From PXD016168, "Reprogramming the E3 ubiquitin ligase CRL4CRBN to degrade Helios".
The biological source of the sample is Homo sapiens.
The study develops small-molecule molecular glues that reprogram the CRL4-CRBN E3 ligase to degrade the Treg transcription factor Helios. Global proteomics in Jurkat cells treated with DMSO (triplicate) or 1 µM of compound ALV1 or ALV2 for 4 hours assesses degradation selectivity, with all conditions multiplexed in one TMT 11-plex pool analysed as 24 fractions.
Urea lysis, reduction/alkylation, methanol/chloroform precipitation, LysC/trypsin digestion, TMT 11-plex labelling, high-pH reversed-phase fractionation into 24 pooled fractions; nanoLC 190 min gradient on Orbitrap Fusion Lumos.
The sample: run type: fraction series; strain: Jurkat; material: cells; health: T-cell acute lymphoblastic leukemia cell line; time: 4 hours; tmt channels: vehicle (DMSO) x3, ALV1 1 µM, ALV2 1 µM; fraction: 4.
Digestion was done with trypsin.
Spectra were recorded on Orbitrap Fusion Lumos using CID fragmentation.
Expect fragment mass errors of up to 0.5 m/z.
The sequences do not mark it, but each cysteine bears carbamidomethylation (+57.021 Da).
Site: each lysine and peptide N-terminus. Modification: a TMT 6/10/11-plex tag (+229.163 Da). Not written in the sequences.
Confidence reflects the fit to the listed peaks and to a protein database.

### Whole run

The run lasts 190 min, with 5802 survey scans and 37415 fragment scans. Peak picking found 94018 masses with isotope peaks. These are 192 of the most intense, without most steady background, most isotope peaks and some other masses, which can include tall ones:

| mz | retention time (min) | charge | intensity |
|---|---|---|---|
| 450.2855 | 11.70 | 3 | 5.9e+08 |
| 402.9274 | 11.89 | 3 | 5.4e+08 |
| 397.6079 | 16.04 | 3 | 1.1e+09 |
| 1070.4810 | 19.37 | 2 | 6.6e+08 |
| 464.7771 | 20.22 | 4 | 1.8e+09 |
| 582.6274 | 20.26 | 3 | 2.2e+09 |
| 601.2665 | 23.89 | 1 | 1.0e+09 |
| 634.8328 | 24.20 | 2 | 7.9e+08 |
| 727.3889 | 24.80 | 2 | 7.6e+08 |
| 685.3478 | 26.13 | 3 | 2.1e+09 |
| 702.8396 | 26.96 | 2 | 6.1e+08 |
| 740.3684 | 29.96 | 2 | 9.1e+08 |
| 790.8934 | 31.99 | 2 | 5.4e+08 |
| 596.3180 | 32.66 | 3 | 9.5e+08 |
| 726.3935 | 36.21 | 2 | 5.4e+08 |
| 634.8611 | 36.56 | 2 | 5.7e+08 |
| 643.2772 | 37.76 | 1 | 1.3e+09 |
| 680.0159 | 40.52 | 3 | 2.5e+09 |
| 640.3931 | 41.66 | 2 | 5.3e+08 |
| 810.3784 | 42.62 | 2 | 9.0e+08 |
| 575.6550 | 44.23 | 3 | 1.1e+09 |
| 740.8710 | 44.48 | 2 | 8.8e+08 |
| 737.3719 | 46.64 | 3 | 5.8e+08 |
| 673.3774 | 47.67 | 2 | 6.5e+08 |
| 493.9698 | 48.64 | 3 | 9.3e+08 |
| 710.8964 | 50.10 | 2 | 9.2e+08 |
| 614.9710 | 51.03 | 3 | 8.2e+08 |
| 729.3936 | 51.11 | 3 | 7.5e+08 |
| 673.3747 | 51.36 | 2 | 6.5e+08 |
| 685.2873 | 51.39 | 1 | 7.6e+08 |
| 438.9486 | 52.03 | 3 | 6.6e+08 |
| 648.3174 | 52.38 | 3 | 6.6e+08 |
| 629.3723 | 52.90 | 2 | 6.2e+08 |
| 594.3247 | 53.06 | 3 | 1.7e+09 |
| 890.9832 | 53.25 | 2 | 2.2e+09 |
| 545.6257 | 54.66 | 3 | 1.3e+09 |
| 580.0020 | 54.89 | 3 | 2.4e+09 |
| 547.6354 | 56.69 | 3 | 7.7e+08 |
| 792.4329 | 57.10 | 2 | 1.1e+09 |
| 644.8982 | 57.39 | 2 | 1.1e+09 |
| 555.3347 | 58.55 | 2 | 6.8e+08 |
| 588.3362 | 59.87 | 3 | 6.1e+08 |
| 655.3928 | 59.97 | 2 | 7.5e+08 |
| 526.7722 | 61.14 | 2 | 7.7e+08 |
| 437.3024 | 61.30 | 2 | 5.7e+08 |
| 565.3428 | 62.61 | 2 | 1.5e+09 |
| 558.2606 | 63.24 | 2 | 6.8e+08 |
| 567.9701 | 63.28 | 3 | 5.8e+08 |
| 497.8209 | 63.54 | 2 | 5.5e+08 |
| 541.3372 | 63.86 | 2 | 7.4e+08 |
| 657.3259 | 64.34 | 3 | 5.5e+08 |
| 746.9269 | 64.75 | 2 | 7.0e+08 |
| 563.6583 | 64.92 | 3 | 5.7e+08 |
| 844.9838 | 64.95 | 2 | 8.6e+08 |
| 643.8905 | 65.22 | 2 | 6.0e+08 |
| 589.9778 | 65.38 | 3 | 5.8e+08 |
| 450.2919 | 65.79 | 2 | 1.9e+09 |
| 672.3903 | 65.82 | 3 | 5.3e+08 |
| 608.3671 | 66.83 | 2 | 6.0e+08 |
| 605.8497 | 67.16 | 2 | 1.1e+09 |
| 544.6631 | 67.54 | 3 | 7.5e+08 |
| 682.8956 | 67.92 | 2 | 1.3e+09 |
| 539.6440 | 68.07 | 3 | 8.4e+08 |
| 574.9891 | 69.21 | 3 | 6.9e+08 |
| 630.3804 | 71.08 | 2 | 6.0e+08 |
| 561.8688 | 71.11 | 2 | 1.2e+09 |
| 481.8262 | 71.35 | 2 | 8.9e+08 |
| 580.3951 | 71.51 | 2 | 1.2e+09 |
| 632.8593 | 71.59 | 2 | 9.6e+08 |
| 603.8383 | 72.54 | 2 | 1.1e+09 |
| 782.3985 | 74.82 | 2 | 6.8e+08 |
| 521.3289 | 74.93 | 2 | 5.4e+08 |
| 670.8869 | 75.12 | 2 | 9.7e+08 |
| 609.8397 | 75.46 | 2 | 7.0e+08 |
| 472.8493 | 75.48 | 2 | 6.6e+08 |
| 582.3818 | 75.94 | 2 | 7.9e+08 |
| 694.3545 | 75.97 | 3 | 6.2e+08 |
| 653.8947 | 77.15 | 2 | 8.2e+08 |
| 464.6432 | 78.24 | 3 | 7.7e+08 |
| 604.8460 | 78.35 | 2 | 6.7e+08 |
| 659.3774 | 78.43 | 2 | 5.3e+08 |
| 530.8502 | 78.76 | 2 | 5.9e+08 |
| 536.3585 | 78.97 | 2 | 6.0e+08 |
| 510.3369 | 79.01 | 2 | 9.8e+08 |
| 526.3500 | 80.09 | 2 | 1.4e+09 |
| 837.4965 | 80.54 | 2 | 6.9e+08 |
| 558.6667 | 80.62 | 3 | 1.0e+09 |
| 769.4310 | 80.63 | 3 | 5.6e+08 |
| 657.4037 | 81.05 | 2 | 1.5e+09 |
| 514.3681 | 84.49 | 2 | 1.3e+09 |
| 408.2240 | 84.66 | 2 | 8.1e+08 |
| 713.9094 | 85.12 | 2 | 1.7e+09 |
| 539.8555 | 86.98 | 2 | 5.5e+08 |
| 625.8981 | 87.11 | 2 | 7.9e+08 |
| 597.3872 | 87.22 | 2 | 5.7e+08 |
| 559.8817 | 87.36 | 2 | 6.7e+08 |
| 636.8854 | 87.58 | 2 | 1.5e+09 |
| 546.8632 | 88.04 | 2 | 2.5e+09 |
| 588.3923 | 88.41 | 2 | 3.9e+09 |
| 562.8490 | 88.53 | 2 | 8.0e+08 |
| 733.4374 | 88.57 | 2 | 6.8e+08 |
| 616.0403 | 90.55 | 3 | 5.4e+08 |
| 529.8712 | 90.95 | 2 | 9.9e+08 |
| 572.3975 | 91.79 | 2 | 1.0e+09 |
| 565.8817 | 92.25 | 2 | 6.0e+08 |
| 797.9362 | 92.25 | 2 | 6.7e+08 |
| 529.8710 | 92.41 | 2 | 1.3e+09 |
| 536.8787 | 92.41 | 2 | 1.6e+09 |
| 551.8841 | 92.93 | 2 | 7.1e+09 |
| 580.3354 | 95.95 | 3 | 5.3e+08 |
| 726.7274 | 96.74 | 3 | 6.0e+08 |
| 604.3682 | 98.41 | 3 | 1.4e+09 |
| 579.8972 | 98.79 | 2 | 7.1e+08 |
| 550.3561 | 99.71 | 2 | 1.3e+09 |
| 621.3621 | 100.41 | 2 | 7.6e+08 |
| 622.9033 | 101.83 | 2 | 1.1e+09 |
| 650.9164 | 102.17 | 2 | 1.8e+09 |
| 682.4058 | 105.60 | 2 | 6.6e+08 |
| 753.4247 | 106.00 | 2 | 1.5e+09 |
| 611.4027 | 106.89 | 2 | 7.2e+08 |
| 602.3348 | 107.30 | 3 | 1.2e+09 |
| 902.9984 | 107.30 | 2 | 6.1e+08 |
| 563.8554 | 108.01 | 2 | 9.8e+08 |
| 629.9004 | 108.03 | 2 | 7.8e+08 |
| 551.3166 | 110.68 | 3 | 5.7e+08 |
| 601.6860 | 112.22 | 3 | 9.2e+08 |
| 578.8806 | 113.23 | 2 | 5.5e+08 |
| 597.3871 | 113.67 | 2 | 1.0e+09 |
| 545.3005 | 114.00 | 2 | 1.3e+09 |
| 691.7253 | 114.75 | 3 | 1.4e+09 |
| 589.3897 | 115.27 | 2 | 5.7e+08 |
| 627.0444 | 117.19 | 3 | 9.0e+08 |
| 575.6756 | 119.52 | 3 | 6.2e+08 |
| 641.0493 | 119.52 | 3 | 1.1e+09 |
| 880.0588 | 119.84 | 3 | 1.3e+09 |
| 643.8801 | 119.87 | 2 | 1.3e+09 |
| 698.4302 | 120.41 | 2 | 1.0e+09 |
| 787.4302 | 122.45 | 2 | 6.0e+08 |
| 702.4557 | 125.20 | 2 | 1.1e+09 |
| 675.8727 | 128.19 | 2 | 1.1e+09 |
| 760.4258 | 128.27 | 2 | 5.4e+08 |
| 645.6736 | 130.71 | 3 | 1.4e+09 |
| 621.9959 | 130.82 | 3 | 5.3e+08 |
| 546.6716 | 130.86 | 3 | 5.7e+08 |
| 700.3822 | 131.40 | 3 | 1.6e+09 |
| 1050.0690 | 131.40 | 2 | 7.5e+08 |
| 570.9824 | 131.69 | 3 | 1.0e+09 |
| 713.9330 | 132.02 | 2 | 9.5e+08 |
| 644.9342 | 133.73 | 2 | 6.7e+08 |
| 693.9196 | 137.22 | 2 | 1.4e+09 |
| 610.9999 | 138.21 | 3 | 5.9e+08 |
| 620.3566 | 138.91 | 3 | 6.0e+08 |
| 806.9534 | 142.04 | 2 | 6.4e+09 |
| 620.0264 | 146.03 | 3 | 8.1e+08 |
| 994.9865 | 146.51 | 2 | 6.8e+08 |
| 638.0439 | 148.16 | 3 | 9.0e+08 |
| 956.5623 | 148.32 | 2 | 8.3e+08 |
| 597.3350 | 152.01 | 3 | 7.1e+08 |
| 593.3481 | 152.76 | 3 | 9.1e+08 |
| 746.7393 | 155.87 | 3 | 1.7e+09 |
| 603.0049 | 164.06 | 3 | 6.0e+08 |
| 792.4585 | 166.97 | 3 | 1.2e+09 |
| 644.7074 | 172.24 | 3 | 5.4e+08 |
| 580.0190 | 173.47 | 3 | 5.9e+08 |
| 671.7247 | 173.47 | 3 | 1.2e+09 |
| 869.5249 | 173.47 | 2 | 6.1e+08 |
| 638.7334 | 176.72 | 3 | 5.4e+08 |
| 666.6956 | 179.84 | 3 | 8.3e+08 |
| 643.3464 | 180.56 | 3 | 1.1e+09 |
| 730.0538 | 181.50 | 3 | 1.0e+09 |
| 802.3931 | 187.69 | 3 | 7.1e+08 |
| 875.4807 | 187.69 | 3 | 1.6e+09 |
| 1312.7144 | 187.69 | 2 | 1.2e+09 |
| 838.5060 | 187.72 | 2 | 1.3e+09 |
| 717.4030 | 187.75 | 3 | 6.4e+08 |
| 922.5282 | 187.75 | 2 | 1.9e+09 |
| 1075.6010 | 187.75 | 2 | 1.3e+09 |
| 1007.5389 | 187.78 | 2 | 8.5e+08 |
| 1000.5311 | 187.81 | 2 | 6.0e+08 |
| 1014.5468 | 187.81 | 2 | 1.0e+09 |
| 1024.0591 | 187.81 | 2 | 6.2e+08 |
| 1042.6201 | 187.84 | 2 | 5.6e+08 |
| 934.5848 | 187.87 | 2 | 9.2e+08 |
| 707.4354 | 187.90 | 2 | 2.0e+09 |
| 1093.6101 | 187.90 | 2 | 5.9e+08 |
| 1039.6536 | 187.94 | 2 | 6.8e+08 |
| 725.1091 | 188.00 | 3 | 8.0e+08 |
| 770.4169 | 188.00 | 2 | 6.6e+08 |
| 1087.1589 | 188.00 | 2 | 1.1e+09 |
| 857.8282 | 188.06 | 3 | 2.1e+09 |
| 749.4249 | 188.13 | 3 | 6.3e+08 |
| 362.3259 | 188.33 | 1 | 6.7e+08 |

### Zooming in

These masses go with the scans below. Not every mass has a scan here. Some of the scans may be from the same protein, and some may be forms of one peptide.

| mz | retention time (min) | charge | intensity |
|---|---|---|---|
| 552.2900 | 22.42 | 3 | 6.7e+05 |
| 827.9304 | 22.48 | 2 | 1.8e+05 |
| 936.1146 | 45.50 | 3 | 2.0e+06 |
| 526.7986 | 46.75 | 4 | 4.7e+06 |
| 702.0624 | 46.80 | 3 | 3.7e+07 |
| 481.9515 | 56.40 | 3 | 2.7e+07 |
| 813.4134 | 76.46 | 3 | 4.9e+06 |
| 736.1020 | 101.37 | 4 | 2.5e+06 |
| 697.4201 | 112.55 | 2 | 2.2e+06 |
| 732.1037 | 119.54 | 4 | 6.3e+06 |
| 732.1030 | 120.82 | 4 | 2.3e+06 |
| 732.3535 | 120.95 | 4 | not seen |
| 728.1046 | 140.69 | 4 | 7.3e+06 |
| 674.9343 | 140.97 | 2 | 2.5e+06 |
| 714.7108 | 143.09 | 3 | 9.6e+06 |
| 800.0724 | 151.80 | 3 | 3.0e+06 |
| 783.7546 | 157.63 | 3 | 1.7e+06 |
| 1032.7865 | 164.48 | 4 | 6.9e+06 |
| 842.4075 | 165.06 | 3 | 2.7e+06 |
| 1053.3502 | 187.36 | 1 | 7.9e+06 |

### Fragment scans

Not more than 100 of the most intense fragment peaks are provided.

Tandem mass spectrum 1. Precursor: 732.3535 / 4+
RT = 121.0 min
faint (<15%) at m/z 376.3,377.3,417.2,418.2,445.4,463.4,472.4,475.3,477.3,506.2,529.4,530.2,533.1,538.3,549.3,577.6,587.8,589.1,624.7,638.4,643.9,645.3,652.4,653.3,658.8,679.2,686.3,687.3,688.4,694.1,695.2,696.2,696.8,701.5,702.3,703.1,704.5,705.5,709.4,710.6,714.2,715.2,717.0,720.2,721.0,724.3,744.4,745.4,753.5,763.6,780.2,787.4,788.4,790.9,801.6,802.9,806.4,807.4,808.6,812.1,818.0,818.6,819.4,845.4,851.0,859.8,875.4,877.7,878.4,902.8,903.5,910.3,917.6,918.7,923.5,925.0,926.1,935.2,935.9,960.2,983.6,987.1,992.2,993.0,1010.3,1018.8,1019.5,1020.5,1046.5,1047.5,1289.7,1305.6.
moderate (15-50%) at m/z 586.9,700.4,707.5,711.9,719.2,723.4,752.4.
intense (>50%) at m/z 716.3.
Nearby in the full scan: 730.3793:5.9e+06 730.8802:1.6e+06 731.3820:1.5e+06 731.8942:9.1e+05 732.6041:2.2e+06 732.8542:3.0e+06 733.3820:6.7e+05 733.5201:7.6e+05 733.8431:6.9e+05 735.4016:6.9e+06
Suggested sequence: AMTWSHNDMWM(ox)LTADHGGYVK selected as M+1
Match probability: 0.80
Not ruled out: AMTWSHNDM(ox)WMLTADHGGYVK selected as M+1, 0.15
Same sequence; the site is what is uncertain.
Source protein: pre-mRNA 3' end processing protein WDR33 (WDR33, Q9C0J8)
Fragment ions (first sequence): b8++ = 586.9, b4 or y11++ = 719.2, y5 = 752.4, y16+++ = 707.5, y12++ = 812.1, y15++ = 992.2, y1 = 376.3, b5 = 806.4, y14++ = 935.2, b9++ = 652.4, b7++ = 529.4, y2 = 475.3, y3 = 638.4, y5 iso1 = 753.5, b10++ = 745.4, b5 iso1 = 807.4, y10 = 1289.7, y10++ = 645.3, b5-H2O = 788.4, y1 iso1 = 377.3

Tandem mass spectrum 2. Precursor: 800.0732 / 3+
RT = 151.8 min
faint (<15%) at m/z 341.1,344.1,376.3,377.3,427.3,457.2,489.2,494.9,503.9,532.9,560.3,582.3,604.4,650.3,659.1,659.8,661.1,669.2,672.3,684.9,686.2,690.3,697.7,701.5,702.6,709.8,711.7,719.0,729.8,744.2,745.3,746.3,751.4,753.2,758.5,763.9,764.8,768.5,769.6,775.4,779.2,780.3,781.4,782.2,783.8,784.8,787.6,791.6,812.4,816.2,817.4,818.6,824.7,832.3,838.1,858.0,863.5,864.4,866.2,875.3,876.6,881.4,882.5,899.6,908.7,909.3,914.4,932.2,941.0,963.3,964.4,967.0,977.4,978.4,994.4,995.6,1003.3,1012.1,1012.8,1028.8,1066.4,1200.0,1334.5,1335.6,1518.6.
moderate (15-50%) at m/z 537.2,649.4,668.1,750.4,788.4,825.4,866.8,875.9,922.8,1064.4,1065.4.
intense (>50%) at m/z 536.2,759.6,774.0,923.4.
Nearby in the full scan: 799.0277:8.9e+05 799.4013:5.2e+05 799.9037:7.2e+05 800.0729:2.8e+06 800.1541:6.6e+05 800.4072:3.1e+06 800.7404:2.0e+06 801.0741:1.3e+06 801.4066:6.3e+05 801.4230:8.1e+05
Suggested sequence: NISQCMTPDQLMTLCK
Match probability: 0.99
Source protein: HEAT repeat-containing protein 3 (HEATR3, Q7Z4Q2)
Fragment ions: b14-H2O++ = 923.4, y2 = 536.2, b11++ = 759.6, y9++ = 668.1, y4 = 750.4, b7 = 1064.4, y2 iso1 = 537.2, b13-H2O++ or b13-NH3++ = 866.8, b13++ = 875.9, y3 = 649.4, b12++ = 825.4, y1 = 376.3, y4 iso1 = 751.4, y5 = 881.4, b6 = 963.3, b15++ = 1012.1, b14++ = 932.2, y3 iso1 = 650.3, y5 iso1 = 882.5, b4 = 672.3, y1 iso1 = 377.3, b2 = 457.2, b5 = 832.3, y6 = 994.4, y6-NH3 = 977.4, y6 iso1 = 995.6, b1 = 344.1

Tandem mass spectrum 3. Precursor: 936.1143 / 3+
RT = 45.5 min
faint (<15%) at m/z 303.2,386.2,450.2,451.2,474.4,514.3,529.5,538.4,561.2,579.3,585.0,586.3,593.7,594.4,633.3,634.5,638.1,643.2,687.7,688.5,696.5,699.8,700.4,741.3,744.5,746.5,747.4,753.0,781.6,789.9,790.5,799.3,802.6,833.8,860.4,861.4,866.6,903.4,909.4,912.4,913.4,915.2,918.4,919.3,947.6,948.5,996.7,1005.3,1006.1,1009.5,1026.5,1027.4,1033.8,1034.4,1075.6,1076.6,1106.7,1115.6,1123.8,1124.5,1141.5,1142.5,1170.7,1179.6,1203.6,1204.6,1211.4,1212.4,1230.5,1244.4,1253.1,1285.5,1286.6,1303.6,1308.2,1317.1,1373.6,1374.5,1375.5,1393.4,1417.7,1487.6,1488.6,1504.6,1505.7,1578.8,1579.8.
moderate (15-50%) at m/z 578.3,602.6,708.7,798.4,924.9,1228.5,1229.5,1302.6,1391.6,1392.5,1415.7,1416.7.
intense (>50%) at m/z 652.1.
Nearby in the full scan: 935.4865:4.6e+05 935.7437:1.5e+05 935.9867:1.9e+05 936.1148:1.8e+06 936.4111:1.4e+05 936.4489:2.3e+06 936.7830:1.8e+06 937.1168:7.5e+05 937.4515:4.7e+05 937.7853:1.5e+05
Suggested sequence: TSTNLNSQQVIYSDNNGYQM(ox)QR
Match probability: 0.99
Source protein: Epididymis-specific alpha-mannosidase (MAN2B2, Q9Y2E5)
Fragment ions: b10++ = 652.1, b9++ = 602.6, b11++ = 708.7, b11 iso1 = 1416.7, b11 = 1415.7, y10 = 1228.5, y6 = 798.4, y4 = 578.3, b10 = 1302.6, y10 iso1 = 1229.5, y11 = 1391.6, b10 iso1 = 1303.6, b20++ = 1253.1, b16++ = 1005.3, y11++ = 696.5, b17++ = 1033.8, y3 = 450.2, y7 = 912.4, b6 = 860.4, b5 = 746.5, b8 = 1075.6, y9 = 1141.5, y11-NH3 = 1374.5, y10-NH3 = 1211.4, b9 = 1203.6, y9 iso1 = 1142.5, y6 iso1 = 799.3, y5 = 741.3, b12 = 1578.8, y11-NH3 iso1 = 1375.5, y8 = 1026.5, y7 iso1 = 913.4, b9 iso1 = 1204.6, y10-NH3 iso1 = 1212.4, y12++ = 753.0, y12 = 1504.6, b8 iso1 = 1076.6, b4 = 633.3, b6 iso1 = 861.4, b7 = 947.6, y4 iso1 = 579.3, y8 iso1 = 1027.4, y9-NH3 = 1124.5, b5 iso1 = 747.4, y4-NH3 = 561.2, y14++ = 866.6, b7 iso1 = 948.5, y3 iso1 = 451.2, y13++ = 802.6, y11-H2O = 1373.6, y8-NH3 = 1009.5

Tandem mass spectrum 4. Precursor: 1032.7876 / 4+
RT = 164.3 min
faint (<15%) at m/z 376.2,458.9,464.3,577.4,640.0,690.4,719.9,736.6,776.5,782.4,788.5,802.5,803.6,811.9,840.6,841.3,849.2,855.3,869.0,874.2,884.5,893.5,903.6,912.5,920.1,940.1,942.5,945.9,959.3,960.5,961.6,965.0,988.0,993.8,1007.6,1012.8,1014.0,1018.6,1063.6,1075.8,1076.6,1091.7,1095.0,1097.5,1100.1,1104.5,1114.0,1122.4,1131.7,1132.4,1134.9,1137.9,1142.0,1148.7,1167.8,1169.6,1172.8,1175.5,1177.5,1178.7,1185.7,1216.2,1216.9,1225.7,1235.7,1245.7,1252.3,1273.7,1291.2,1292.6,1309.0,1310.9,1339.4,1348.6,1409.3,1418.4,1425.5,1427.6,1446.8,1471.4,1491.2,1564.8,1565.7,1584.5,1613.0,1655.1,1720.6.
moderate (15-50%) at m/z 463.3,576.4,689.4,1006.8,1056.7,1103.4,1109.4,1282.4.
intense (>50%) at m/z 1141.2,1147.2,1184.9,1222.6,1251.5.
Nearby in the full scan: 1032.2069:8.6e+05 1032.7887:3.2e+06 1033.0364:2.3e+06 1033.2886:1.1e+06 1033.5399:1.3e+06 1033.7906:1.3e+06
Suggested sequence: none found

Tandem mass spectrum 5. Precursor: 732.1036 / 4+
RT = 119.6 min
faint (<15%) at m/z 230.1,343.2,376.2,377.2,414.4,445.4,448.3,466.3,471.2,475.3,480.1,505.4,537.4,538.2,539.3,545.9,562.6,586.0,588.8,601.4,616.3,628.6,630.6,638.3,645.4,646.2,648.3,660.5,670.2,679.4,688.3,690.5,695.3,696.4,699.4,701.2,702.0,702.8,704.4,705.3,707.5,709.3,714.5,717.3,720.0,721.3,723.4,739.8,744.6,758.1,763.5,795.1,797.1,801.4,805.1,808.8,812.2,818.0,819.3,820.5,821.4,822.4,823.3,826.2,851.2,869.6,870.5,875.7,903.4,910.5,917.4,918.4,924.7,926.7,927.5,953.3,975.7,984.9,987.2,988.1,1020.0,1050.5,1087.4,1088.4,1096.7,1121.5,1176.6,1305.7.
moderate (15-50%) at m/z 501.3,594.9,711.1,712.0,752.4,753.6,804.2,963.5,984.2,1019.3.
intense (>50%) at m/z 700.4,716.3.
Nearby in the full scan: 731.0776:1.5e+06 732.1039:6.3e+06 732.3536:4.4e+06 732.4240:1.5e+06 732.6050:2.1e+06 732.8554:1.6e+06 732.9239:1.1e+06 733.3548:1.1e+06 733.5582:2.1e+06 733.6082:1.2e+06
Suggested sequence: AM(ox)TWSHNDMWMLTADHGGYVK
Match probability: 0.99
Source protein: pre-mRNA 3' end processing protein WDR33 (WDR33, Q9C0J8)
Fragment ions: b8++ = 594.9, y5 = 752.4, y15++ = 984.2, y11++ = 711.1, b15++ = 1019.3, y12++ = 804.2, y1 = 376.2, y2 = 475.3, b19+++ = 818.0, y6++ = 445.4, b7++ = 537.4, y4 = 695.3, y10++ = 645.4, b5 = 822.4, y3 = 638.3, y1 iso1 = 377.2, b5 iso1 = 823.3, b2 = 448.3, y9 = 1176.6

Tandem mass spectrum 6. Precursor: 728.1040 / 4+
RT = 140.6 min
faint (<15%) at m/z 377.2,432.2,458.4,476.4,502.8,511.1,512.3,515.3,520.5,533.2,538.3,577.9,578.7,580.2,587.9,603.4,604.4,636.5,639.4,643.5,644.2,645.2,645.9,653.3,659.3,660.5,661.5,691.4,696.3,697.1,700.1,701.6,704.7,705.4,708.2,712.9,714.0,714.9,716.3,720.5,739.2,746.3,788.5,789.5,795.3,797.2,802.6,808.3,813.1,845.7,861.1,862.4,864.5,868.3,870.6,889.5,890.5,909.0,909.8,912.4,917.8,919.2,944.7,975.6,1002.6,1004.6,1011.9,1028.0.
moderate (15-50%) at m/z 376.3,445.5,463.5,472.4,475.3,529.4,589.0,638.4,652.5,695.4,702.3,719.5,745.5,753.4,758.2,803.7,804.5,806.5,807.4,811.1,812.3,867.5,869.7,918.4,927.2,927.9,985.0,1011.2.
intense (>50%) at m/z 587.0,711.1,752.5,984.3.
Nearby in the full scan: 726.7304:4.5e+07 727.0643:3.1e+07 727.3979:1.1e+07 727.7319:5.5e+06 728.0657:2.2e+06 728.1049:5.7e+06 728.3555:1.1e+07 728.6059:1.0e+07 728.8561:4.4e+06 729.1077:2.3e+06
Relative to scan 5, this peptide measures about 16.00 Da lighter. The peaks in common include scan 5's y2, y3, y4, y5, y6++, y11++, y12++ and y15++. Moved by the same mass, divided by the ion's charge: that scan's b2 to 432.2, b5 to 806.5, b7++ to 529.4, b8++ to 587.0, b15++ to 1011.2.
Suggested sequence: AMTWSHNDMWMLTADHGGYVK
Match probability: 0.99
Source protein: pre-mRNA 3' end processing protein WDR33 (WDR33, Q9C0J8)
Fragment ions: b8++ = 587.0, y11++ = 711.1, y5 = 752.5, y15++ = 984.3, b4 = 719.5, b9++ = 652.5, b5 = 806.5, y12++ = 803.7, y14++ = 927.2, b15++ = 1011.2, y13++ = 869.7, b11++ = 811.1, b7++ = 529.4, y6++ = 445.5, y4 = 695.4, y2 = 475.3, b10++ = 745.5, y3 = 638.4, y5 iso1 = 753.4, y1 = 376.3, b12++ = 867.5, b5 iso1 = 807.4, b6++ = 472.4, y9++ = 589.0, y4 iso1 = 696.3, b5-H2O = 788.5, y8++ = 538.3, b3 = 533.2, b4 iso1 = 720.5, b13-H2O++ = 909.0, y6 = 889.5, y2 iso1 = 476.4, y3 iso1 = 639.4, y7 = 1004.6, y1 iso1 = 377.2, y6 iso1 = 890.5, b2 = 432.2, b3-H2O = 515.3, b5-H2O iso1 = 789.5

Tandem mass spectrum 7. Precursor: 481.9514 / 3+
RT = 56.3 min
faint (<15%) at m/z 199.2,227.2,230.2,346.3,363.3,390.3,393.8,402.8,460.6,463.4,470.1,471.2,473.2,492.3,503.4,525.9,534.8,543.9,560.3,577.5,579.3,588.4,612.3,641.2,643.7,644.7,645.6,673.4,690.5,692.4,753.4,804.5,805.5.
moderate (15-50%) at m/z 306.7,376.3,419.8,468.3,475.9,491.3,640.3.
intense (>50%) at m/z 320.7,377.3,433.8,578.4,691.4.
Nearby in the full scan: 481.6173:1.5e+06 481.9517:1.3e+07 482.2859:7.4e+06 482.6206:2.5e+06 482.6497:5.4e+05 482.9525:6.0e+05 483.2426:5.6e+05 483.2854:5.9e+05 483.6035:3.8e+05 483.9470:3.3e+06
Suggested sequence: CIHLLSDK
Match probability: 0.99
Source protein: TELO2-interacting protein 1 homolog (TTI1, O43156)
Fragment ions: b4++ = 377.3, b3++ = 320.7, y3 = 578.4, b5++ = 433.8, y4 = 691.4, b3 = 640.3, prec-H2O+++ = 475.9, y1 = 376.3, y2 = 491.3, b6-H2O++ = 468.3, b7++ = 534.8, b2 = 503.4, y5 = 804.5, y3 iso1 = 579.3, y4 iso1 = 692.4, b3 iso1 = 641.2, b4 = 753.4, y5-H2O++ = 393.8, y5++ = 402.8, y3-H2O = 560.3, y4-H2O = 673.4, y5 iso1 = 805.5, y2 iso1 = 492.3

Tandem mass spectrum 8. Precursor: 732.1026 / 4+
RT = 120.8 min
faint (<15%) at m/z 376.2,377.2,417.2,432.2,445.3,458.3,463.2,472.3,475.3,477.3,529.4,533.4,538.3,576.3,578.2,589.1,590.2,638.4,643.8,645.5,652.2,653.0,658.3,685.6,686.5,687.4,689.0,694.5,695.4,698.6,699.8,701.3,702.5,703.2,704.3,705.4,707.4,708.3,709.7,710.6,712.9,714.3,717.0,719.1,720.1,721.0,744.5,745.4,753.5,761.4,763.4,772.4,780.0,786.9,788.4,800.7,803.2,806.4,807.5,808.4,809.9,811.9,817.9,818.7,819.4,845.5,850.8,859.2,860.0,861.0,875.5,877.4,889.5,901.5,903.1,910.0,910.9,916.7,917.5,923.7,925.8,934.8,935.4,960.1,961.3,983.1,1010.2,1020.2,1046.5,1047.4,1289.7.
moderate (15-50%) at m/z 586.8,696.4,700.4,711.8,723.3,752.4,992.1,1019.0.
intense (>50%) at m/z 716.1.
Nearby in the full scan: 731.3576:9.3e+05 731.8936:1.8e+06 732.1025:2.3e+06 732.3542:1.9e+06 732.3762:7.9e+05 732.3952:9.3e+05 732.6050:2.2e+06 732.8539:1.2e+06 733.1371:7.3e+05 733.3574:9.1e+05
Same precursor as scan 5. A modification may sit on another residue here, which would move the fragments between the two sites. Shared peaks include that scan's b15++, b19+++, y1, y2, y3, y4 and y5.
Suggested sequence: AMTWSHNDMWM(ox)LTADHGGYVK
Match probability: 0.85
Not ruled out: AMTWSHNDM(ox)WMLTADHGGYVK, 0.10
Same sequence; the site is what is uncertain.
Source protein: pre-mRNA 3' end processing protein WDR33 (WDR33, Q9C0J8)
Fragment ions (first sequence): b8++ = 586.8, b15++ = 1019.0, y15++ = 992.1, y5 = 752.4, b5 = 806.4, y16+++ = 707.4, y1 = 376.2, y12++ = 811.9, b7++ = 529.4, y11++ = 719.1, y4 = 695.4, y2 = 475.3, b19+++ = 817.9, y14++ = 934.8, y3 = 638.4, y13++ = 877.4, b5 iso1 = 807.5, y5 iso1 = 753.5, y6 = 889.5, y10 = 1289.7, y2-NH3 = 458.3, y1 iso1 = 377.2, b2 = 432.2

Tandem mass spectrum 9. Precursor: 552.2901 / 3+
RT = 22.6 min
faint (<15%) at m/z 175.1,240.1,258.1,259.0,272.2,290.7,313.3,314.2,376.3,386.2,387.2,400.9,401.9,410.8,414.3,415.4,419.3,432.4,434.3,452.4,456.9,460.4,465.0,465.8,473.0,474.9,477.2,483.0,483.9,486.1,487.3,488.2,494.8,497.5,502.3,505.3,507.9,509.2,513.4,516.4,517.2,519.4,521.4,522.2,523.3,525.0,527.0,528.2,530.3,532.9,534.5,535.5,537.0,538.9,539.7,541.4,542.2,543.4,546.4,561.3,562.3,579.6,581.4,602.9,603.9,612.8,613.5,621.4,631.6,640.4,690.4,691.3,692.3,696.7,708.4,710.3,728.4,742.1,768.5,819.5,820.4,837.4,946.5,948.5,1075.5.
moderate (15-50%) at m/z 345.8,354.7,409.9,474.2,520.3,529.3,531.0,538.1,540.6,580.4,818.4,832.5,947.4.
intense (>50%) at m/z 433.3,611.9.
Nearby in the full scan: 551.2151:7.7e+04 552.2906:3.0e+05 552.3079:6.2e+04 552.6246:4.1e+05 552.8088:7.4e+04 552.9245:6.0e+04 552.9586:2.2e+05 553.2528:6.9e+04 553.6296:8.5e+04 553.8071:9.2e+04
Suggested sequence: LAM(ox)EQEQM(ox)GK
Match probability: 0.99
Source protein: pre-mRNA 3' end processing protein WDR33 (WDR33, Q9C0J8)
Fragment ions: b8++ = 611.9, y2 = 433.3, b6++ = 474.2, y3 = 580.4, y4++ = 354.7, b5 = 818.4, b7++ = 538.1, b5++ = 409.9, b6 = 947.4, b7-H2O++ = 529.3, b4++ or y4-H2O++ = 345.8, b3-H2O = 543.4, b8-H2O++ = 602.9, y1 = 376.3, y3++ = 290.7, y4 = 708.4, b4 = 690.4, prec-H2O+++ = 546.4, y5++ = 419.3, b9++ = 640.4, b3 = 561.3, b7 = 1075.5, y2 iso1 = 434.3, y5 = 837.4, b2 = 414.3, y3 iso1 = 581.4, b2 iso1 = 415.4

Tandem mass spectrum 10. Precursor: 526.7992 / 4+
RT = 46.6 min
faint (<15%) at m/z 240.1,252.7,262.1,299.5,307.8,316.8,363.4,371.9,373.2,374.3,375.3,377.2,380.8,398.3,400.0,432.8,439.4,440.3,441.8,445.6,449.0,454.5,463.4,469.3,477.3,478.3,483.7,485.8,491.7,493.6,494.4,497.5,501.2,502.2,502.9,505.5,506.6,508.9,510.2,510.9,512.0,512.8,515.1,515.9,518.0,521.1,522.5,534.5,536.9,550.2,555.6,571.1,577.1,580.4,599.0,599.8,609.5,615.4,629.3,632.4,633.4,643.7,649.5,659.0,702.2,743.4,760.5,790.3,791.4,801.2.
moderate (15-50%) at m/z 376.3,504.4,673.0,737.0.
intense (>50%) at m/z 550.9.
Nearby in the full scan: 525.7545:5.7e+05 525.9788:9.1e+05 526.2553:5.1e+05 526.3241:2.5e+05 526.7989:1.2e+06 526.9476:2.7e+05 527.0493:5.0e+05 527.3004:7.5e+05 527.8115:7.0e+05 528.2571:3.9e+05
Suggested sequence: GPHPSQGPIPFQQQK
Match probability: 0.99
Source protein: pre-mRNA 3' end processing protein WDR33 (WDR33, Q9C0J8)
Fragment ions: b9++ = 550.9, b12++ = 737.0, b11++ = 673.0, y1 = 376.3, y2 = 504.4, y3 = 632.4, y6++ = 502.9, b8++ = 494.4, y2 iso1 = 505.5, b13++ = 801.2, y3-NH3 = 615.4, y3 iso1 = 633.4, y1 iso1 = 377.2

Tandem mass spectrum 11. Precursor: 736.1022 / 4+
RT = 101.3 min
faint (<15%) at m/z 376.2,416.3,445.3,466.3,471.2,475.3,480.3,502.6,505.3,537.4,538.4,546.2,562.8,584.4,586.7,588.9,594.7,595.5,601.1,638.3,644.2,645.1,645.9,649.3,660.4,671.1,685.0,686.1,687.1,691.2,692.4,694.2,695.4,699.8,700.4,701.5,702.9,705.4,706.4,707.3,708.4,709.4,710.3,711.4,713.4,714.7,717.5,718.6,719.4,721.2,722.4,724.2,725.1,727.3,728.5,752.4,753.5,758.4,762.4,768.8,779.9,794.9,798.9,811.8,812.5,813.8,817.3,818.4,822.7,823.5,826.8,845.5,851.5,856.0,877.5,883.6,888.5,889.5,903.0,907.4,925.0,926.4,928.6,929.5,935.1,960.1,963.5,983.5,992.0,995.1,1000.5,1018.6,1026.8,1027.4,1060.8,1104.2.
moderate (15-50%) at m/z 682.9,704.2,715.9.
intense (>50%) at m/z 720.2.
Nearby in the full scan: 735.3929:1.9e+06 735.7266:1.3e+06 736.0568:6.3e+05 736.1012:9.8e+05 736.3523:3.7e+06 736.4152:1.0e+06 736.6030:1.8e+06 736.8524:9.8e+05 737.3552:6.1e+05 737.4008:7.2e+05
Compared with scan 5, this peptide measures about 15.99 Da heavier. Recurring here: scan 5's b8++, y1, y2, y3, y4 and y5. Moved by the same mass, divided by the ion's charge: that scan's y15++ to 992.0.
Suggested sequence: AM(ox)TWSHNDMWM(ox)LTADHGGYVK
Match probability: 0.98
Source protein: pre-mRNA 3' end processing protein WDR33 (WDR33, Q9C0J8)
Fragment ions: b16-NH3+++ or b16-H2O+++ = 725.1, y5 = 752.4, b8++ = 594.7, y15++ = 992.0, y1 = 376.2, y4 = 695.4, y13++ = 877.5, y2 = 475.3, b11++ = 826.8, y3 = 638.3

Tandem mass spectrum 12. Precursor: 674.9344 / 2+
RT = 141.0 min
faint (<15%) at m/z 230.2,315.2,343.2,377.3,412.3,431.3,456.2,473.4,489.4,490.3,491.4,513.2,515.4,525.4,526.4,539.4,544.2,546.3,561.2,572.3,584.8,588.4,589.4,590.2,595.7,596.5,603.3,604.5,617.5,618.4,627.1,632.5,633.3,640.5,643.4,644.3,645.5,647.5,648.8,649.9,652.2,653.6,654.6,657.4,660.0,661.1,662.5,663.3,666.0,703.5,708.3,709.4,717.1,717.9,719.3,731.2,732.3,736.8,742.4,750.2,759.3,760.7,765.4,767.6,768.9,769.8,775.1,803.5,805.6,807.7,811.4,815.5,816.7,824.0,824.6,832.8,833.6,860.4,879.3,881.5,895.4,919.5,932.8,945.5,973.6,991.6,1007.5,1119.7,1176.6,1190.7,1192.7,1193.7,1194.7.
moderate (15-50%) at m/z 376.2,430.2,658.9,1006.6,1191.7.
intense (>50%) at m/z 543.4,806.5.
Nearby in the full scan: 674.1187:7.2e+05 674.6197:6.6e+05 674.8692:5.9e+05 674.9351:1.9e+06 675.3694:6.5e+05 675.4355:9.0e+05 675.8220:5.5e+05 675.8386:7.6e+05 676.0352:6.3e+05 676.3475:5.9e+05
Suggested sequence: LSLPYGLK
Match probability: 0.99
Source protein: PHD finger protein 1 (PHF1, O43189)
Fragment ions: y5 = 806.5, b3 = 543.4, y7 = 1006.6, b2 = 430.2, y1 = 376.2, a3 = 515.4, y3 = 546.3, b1 = 343.2, y6 = 919.5, b3-H2O = 525.4, b7 = 973.6, prec-H2O++ = 666.0, y4 = 709.4, y2 = 489.4, b5 = 803.5, a1 = 315.2, b6 = 860.4, b2-H2O = 412.3, b3 iso1 = 544.2, y2 iso1 = 490.3, b4 = 640.5, y1 iso1 = 377.3, a7 = 945.5, b2 iso1 = 431.3, b3-H2O iso1 = 526.4, y7 iso1 = 1007.5

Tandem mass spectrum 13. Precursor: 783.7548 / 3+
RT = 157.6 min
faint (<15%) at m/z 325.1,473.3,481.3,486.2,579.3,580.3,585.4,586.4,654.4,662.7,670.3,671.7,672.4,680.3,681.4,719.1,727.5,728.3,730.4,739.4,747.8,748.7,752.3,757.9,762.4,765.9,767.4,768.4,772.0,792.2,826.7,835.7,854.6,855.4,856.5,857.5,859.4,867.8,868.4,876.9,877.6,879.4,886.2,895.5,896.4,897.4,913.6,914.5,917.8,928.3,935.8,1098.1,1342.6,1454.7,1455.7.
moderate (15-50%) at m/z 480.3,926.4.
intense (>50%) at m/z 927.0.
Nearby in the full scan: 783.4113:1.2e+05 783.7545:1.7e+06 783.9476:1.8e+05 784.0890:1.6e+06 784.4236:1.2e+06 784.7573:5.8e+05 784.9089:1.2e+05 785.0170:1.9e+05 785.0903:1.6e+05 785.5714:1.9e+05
Suggested sequence: ELISLAGPTDDIQSTVPQVH
Match probability: 0.99
Source protein: tRNA (32-2'-O)-methyltransferase regulator THADA (THADA, Q6YHU6)
Fragment ions: b16-H2O++ = 927.0, y4 = 480.3, y4 iso1 = 481.3, b16++ = 935.8, y7 = 767.4, b6 = 856.5, y5 = 579.3, b14++ = 835.7, y7 iso1 = 768.4, b7 = 913.6, b3 = 585.4, y5 iso1 = 580.3, b13++ = 792.2, b7 iso1 = 914.5, b19++ = 1098.1, y6 = 680.3, b4 = 672.4, b3 iso1 = 586.4, b12 = 1454.7

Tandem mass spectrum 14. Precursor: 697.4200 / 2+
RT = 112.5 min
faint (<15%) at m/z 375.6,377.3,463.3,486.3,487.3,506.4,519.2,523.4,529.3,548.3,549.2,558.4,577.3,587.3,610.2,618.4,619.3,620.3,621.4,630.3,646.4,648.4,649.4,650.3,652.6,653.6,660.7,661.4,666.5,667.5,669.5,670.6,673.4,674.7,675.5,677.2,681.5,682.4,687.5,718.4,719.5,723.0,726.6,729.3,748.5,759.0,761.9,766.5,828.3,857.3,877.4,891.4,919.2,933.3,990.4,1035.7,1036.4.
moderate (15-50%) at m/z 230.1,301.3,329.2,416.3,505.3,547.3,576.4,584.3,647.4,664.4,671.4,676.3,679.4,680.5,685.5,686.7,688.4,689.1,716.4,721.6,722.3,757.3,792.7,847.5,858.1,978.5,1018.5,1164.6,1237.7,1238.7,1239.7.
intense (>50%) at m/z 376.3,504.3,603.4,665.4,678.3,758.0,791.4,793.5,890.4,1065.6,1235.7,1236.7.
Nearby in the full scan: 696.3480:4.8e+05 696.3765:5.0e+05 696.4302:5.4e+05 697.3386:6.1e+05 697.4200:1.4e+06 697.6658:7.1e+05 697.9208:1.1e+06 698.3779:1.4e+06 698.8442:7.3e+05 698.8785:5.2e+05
Suggested sequence: VSMMLVQK
Match probability: 0.99
Source protein: tRNA (32-2'-O)-methyltransferase regulator THADA (THADA, Q6YHU6)
Fragment ions: y7 = 1065.6, y1 = 376.3, b5 = 791.4, y2 = 504.3, y3 = 603.4, b6 = 890.4, b4 = 678.3, y5 = 847.5, b7 = 1018.5, y4 = 716.4, b3 = 547.3, y6 = 978.5, b2 = 416.3, b4 iso1 = 679.4, b1 = 329.2, prec-H2O++ = 688.4, a1 = 301.3, b3 iso1 = 548.3, a3 = 519.2, y2-NH3 = 487.3, y2-H2O = 486.3, y1 iso1 = 377.3, b6 iso1 = 891.4, b3-H2O = 529.3

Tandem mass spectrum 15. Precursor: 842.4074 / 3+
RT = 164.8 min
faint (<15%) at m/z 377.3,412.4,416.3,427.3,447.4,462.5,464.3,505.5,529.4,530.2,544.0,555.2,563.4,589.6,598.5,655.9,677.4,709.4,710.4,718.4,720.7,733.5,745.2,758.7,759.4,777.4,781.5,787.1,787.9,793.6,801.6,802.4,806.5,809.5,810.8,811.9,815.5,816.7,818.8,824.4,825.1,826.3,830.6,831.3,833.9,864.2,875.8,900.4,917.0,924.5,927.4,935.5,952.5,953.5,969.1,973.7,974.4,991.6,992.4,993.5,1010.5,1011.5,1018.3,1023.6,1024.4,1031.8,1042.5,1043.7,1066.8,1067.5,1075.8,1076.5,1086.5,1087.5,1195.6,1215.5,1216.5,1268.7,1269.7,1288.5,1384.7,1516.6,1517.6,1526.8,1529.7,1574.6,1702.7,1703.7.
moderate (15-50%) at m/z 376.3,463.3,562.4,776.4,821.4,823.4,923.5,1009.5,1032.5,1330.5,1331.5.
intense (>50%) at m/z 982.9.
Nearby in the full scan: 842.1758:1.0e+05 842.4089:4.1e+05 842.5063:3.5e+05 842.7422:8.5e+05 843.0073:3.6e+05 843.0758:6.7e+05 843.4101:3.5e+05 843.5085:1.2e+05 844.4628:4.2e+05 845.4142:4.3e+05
Suggested sequence: GDQFVFYEDWGENM(ox)VSK
Match probability: 0.99
Source protein: Acylamino-acid-releasing enzyme (APEH, P13798)
Fragment ions: b14++ = 982.9, y2 = 463.3, y3 = 562.4, b5 = 776.4, y7 = 1009.5, b6 = 923.5, y1 = 376.3, b9 = 1330.5, y5 = 823.4, b5 iso1 = 777.4, y8++ = 598.5, b16++ = 1075.8, y7 iso1 = 1010.5, y2 iso1 = 464.3, b8 = 1215.5, y3 iso1 = 563.4, b7 = 1086.5, y7++ = 505.5, y4 = 709.4, y5 iso1 = 824.4, b7 iso1 = 1087.5, b10 = 1516.6, y6 = 952.5, y7-NH3 = 992.4, y9++ = 655.9, b4 = 677.4, y1 iso1 = 377.3, y4 iso1 = 710.4, b3 = 530.2, y8 = 1195.6, y6-NH3 = 935.5, y7-NH3 iso1 = 993.5, y7-H2O = 991.6, b12 = 1702.7, y6 iso1 = 953.5

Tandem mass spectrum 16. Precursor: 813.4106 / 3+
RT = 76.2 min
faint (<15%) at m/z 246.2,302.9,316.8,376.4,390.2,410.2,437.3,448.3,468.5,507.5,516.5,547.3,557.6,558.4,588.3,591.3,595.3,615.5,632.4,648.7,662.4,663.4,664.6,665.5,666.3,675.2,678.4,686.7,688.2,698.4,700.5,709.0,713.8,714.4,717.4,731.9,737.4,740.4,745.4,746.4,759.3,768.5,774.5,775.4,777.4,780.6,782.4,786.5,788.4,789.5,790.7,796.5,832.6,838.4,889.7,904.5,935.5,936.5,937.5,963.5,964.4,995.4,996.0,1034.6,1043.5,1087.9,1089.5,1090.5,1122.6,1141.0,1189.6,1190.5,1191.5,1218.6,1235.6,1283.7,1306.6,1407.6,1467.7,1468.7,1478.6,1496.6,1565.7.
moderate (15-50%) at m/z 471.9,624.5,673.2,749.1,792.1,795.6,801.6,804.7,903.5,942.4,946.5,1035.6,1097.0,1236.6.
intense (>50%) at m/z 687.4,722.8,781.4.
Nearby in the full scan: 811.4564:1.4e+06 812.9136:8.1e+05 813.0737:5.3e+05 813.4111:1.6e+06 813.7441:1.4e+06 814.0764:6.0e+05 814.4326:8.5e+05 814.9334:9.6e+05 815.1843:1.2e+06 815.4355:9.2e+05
Suggested sequence: AHGHLQSATDTWEN(deam)LVSDAR
Match probability: 0.85
Source protein: tRNA (32-2'-O)-methyltransferase regulator THADA (THADA, Q6YHU6)
Fragment ions: b10++ = 624.5, b7-H2O = 942.4, b15++ = 946.5, b18++ = 1097.0, b16++ = 996.0, b11++ = 675.2, b6++ = 437.3, y14-H2O++ = 774.5, b16+++ = 664.6, b13++ = 832.6, y17+++ = 648.7, y9 = 1090.5, y12 = 1407.6, y5 = 547.3, b4 = 632.4, y4 = 448.3, b5 = 745.4, y11 = 1306.6, b4++ = 316.8, y14 = 1565.7, y2 = 246.2, b8++ = 516.5, y13 = 1478.6

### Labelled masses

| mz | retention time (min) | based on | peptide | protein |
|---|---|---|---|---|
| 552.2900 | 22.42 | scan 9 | LAM(ox)EQEQM(ox)GK | WDR33 |
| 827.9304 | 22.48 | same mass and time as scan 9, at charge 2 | LAM(ox)EQEQM(ox)GK | WDR33 |
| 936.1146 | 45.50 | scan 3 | TSTNLNSQQVIYSDNNGYQM(ox)QR | MAN2B2 |
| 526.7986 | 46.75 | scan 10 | GPHPSQGPIPFQQQK | WDR33 |
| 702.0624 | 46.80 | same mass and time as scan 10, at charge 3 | GPHPSQGPIPFQQQK | WDR33 |
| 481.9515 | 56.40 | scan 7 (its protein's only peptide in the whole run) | CIHLLSDK | TTI1 (rests on one peptide) |
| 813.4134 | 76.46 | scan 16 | AHGHLQSATDTWEN(deam)LVSDAR | THADA |
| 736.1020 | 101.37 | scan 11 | AM(ox)TWSHNDMWM(ox)LTADHGGYVK | WDR33 |
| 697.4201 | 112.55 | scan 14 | VSMMLVQK | THADA |
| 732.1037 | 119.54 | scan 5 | AM(ox)TWSHNDMWMLTADHGGYVK | WDR33 |
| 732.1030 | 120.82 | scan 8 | AMTWSHNDMWM(ox)LTADHGGYVK (site uncertain) | WDR33 |
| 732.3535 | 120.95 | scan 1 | AMTWSHNDMWM(ox)LTADHGGYVK selected as M+1 (site uncertain) | WDR33 |
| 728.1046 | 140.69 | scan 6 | AMTWSHNDMWMLTADHGGYVK | WDR33 |
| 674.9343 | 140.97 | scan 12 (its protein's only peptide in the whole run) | LSLPYGLK | PHF1 (rests on one peptide) |
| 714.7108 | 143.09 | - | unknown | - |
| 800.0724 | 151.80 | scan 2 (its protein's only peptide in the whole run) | NISQCMTPDQLMTLCK | HEATR3 (rests on one peptide) |
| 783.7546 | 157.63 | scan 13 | ELISLAGPTDDIQSTVPQVH | THADA |
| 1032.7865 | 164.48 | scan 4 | unknown | - |
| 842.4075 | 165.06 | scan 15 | GDQFVFYEDWGENM(ox)VSK | APEH |
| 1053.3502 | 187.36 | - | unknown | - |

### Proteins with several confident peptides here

- Scans 1, 5, 6, 8, 9, 10 and 11: 3 peptides of pre-mRNA 3' end processing protein WDR33 (WDR33, Q9C0J8). These scans cover residues 166-186, 452-461 and 892-906 of its 1336 residues.
- Scans 13, 14 and 16: 3 peptides of tRNA (32-2'-O)-methyltransferase regulator THADA (THADA, Q6YHU6). These scans cover residues 200-207, 606-625 and 1190-1209 of its 1953 residues.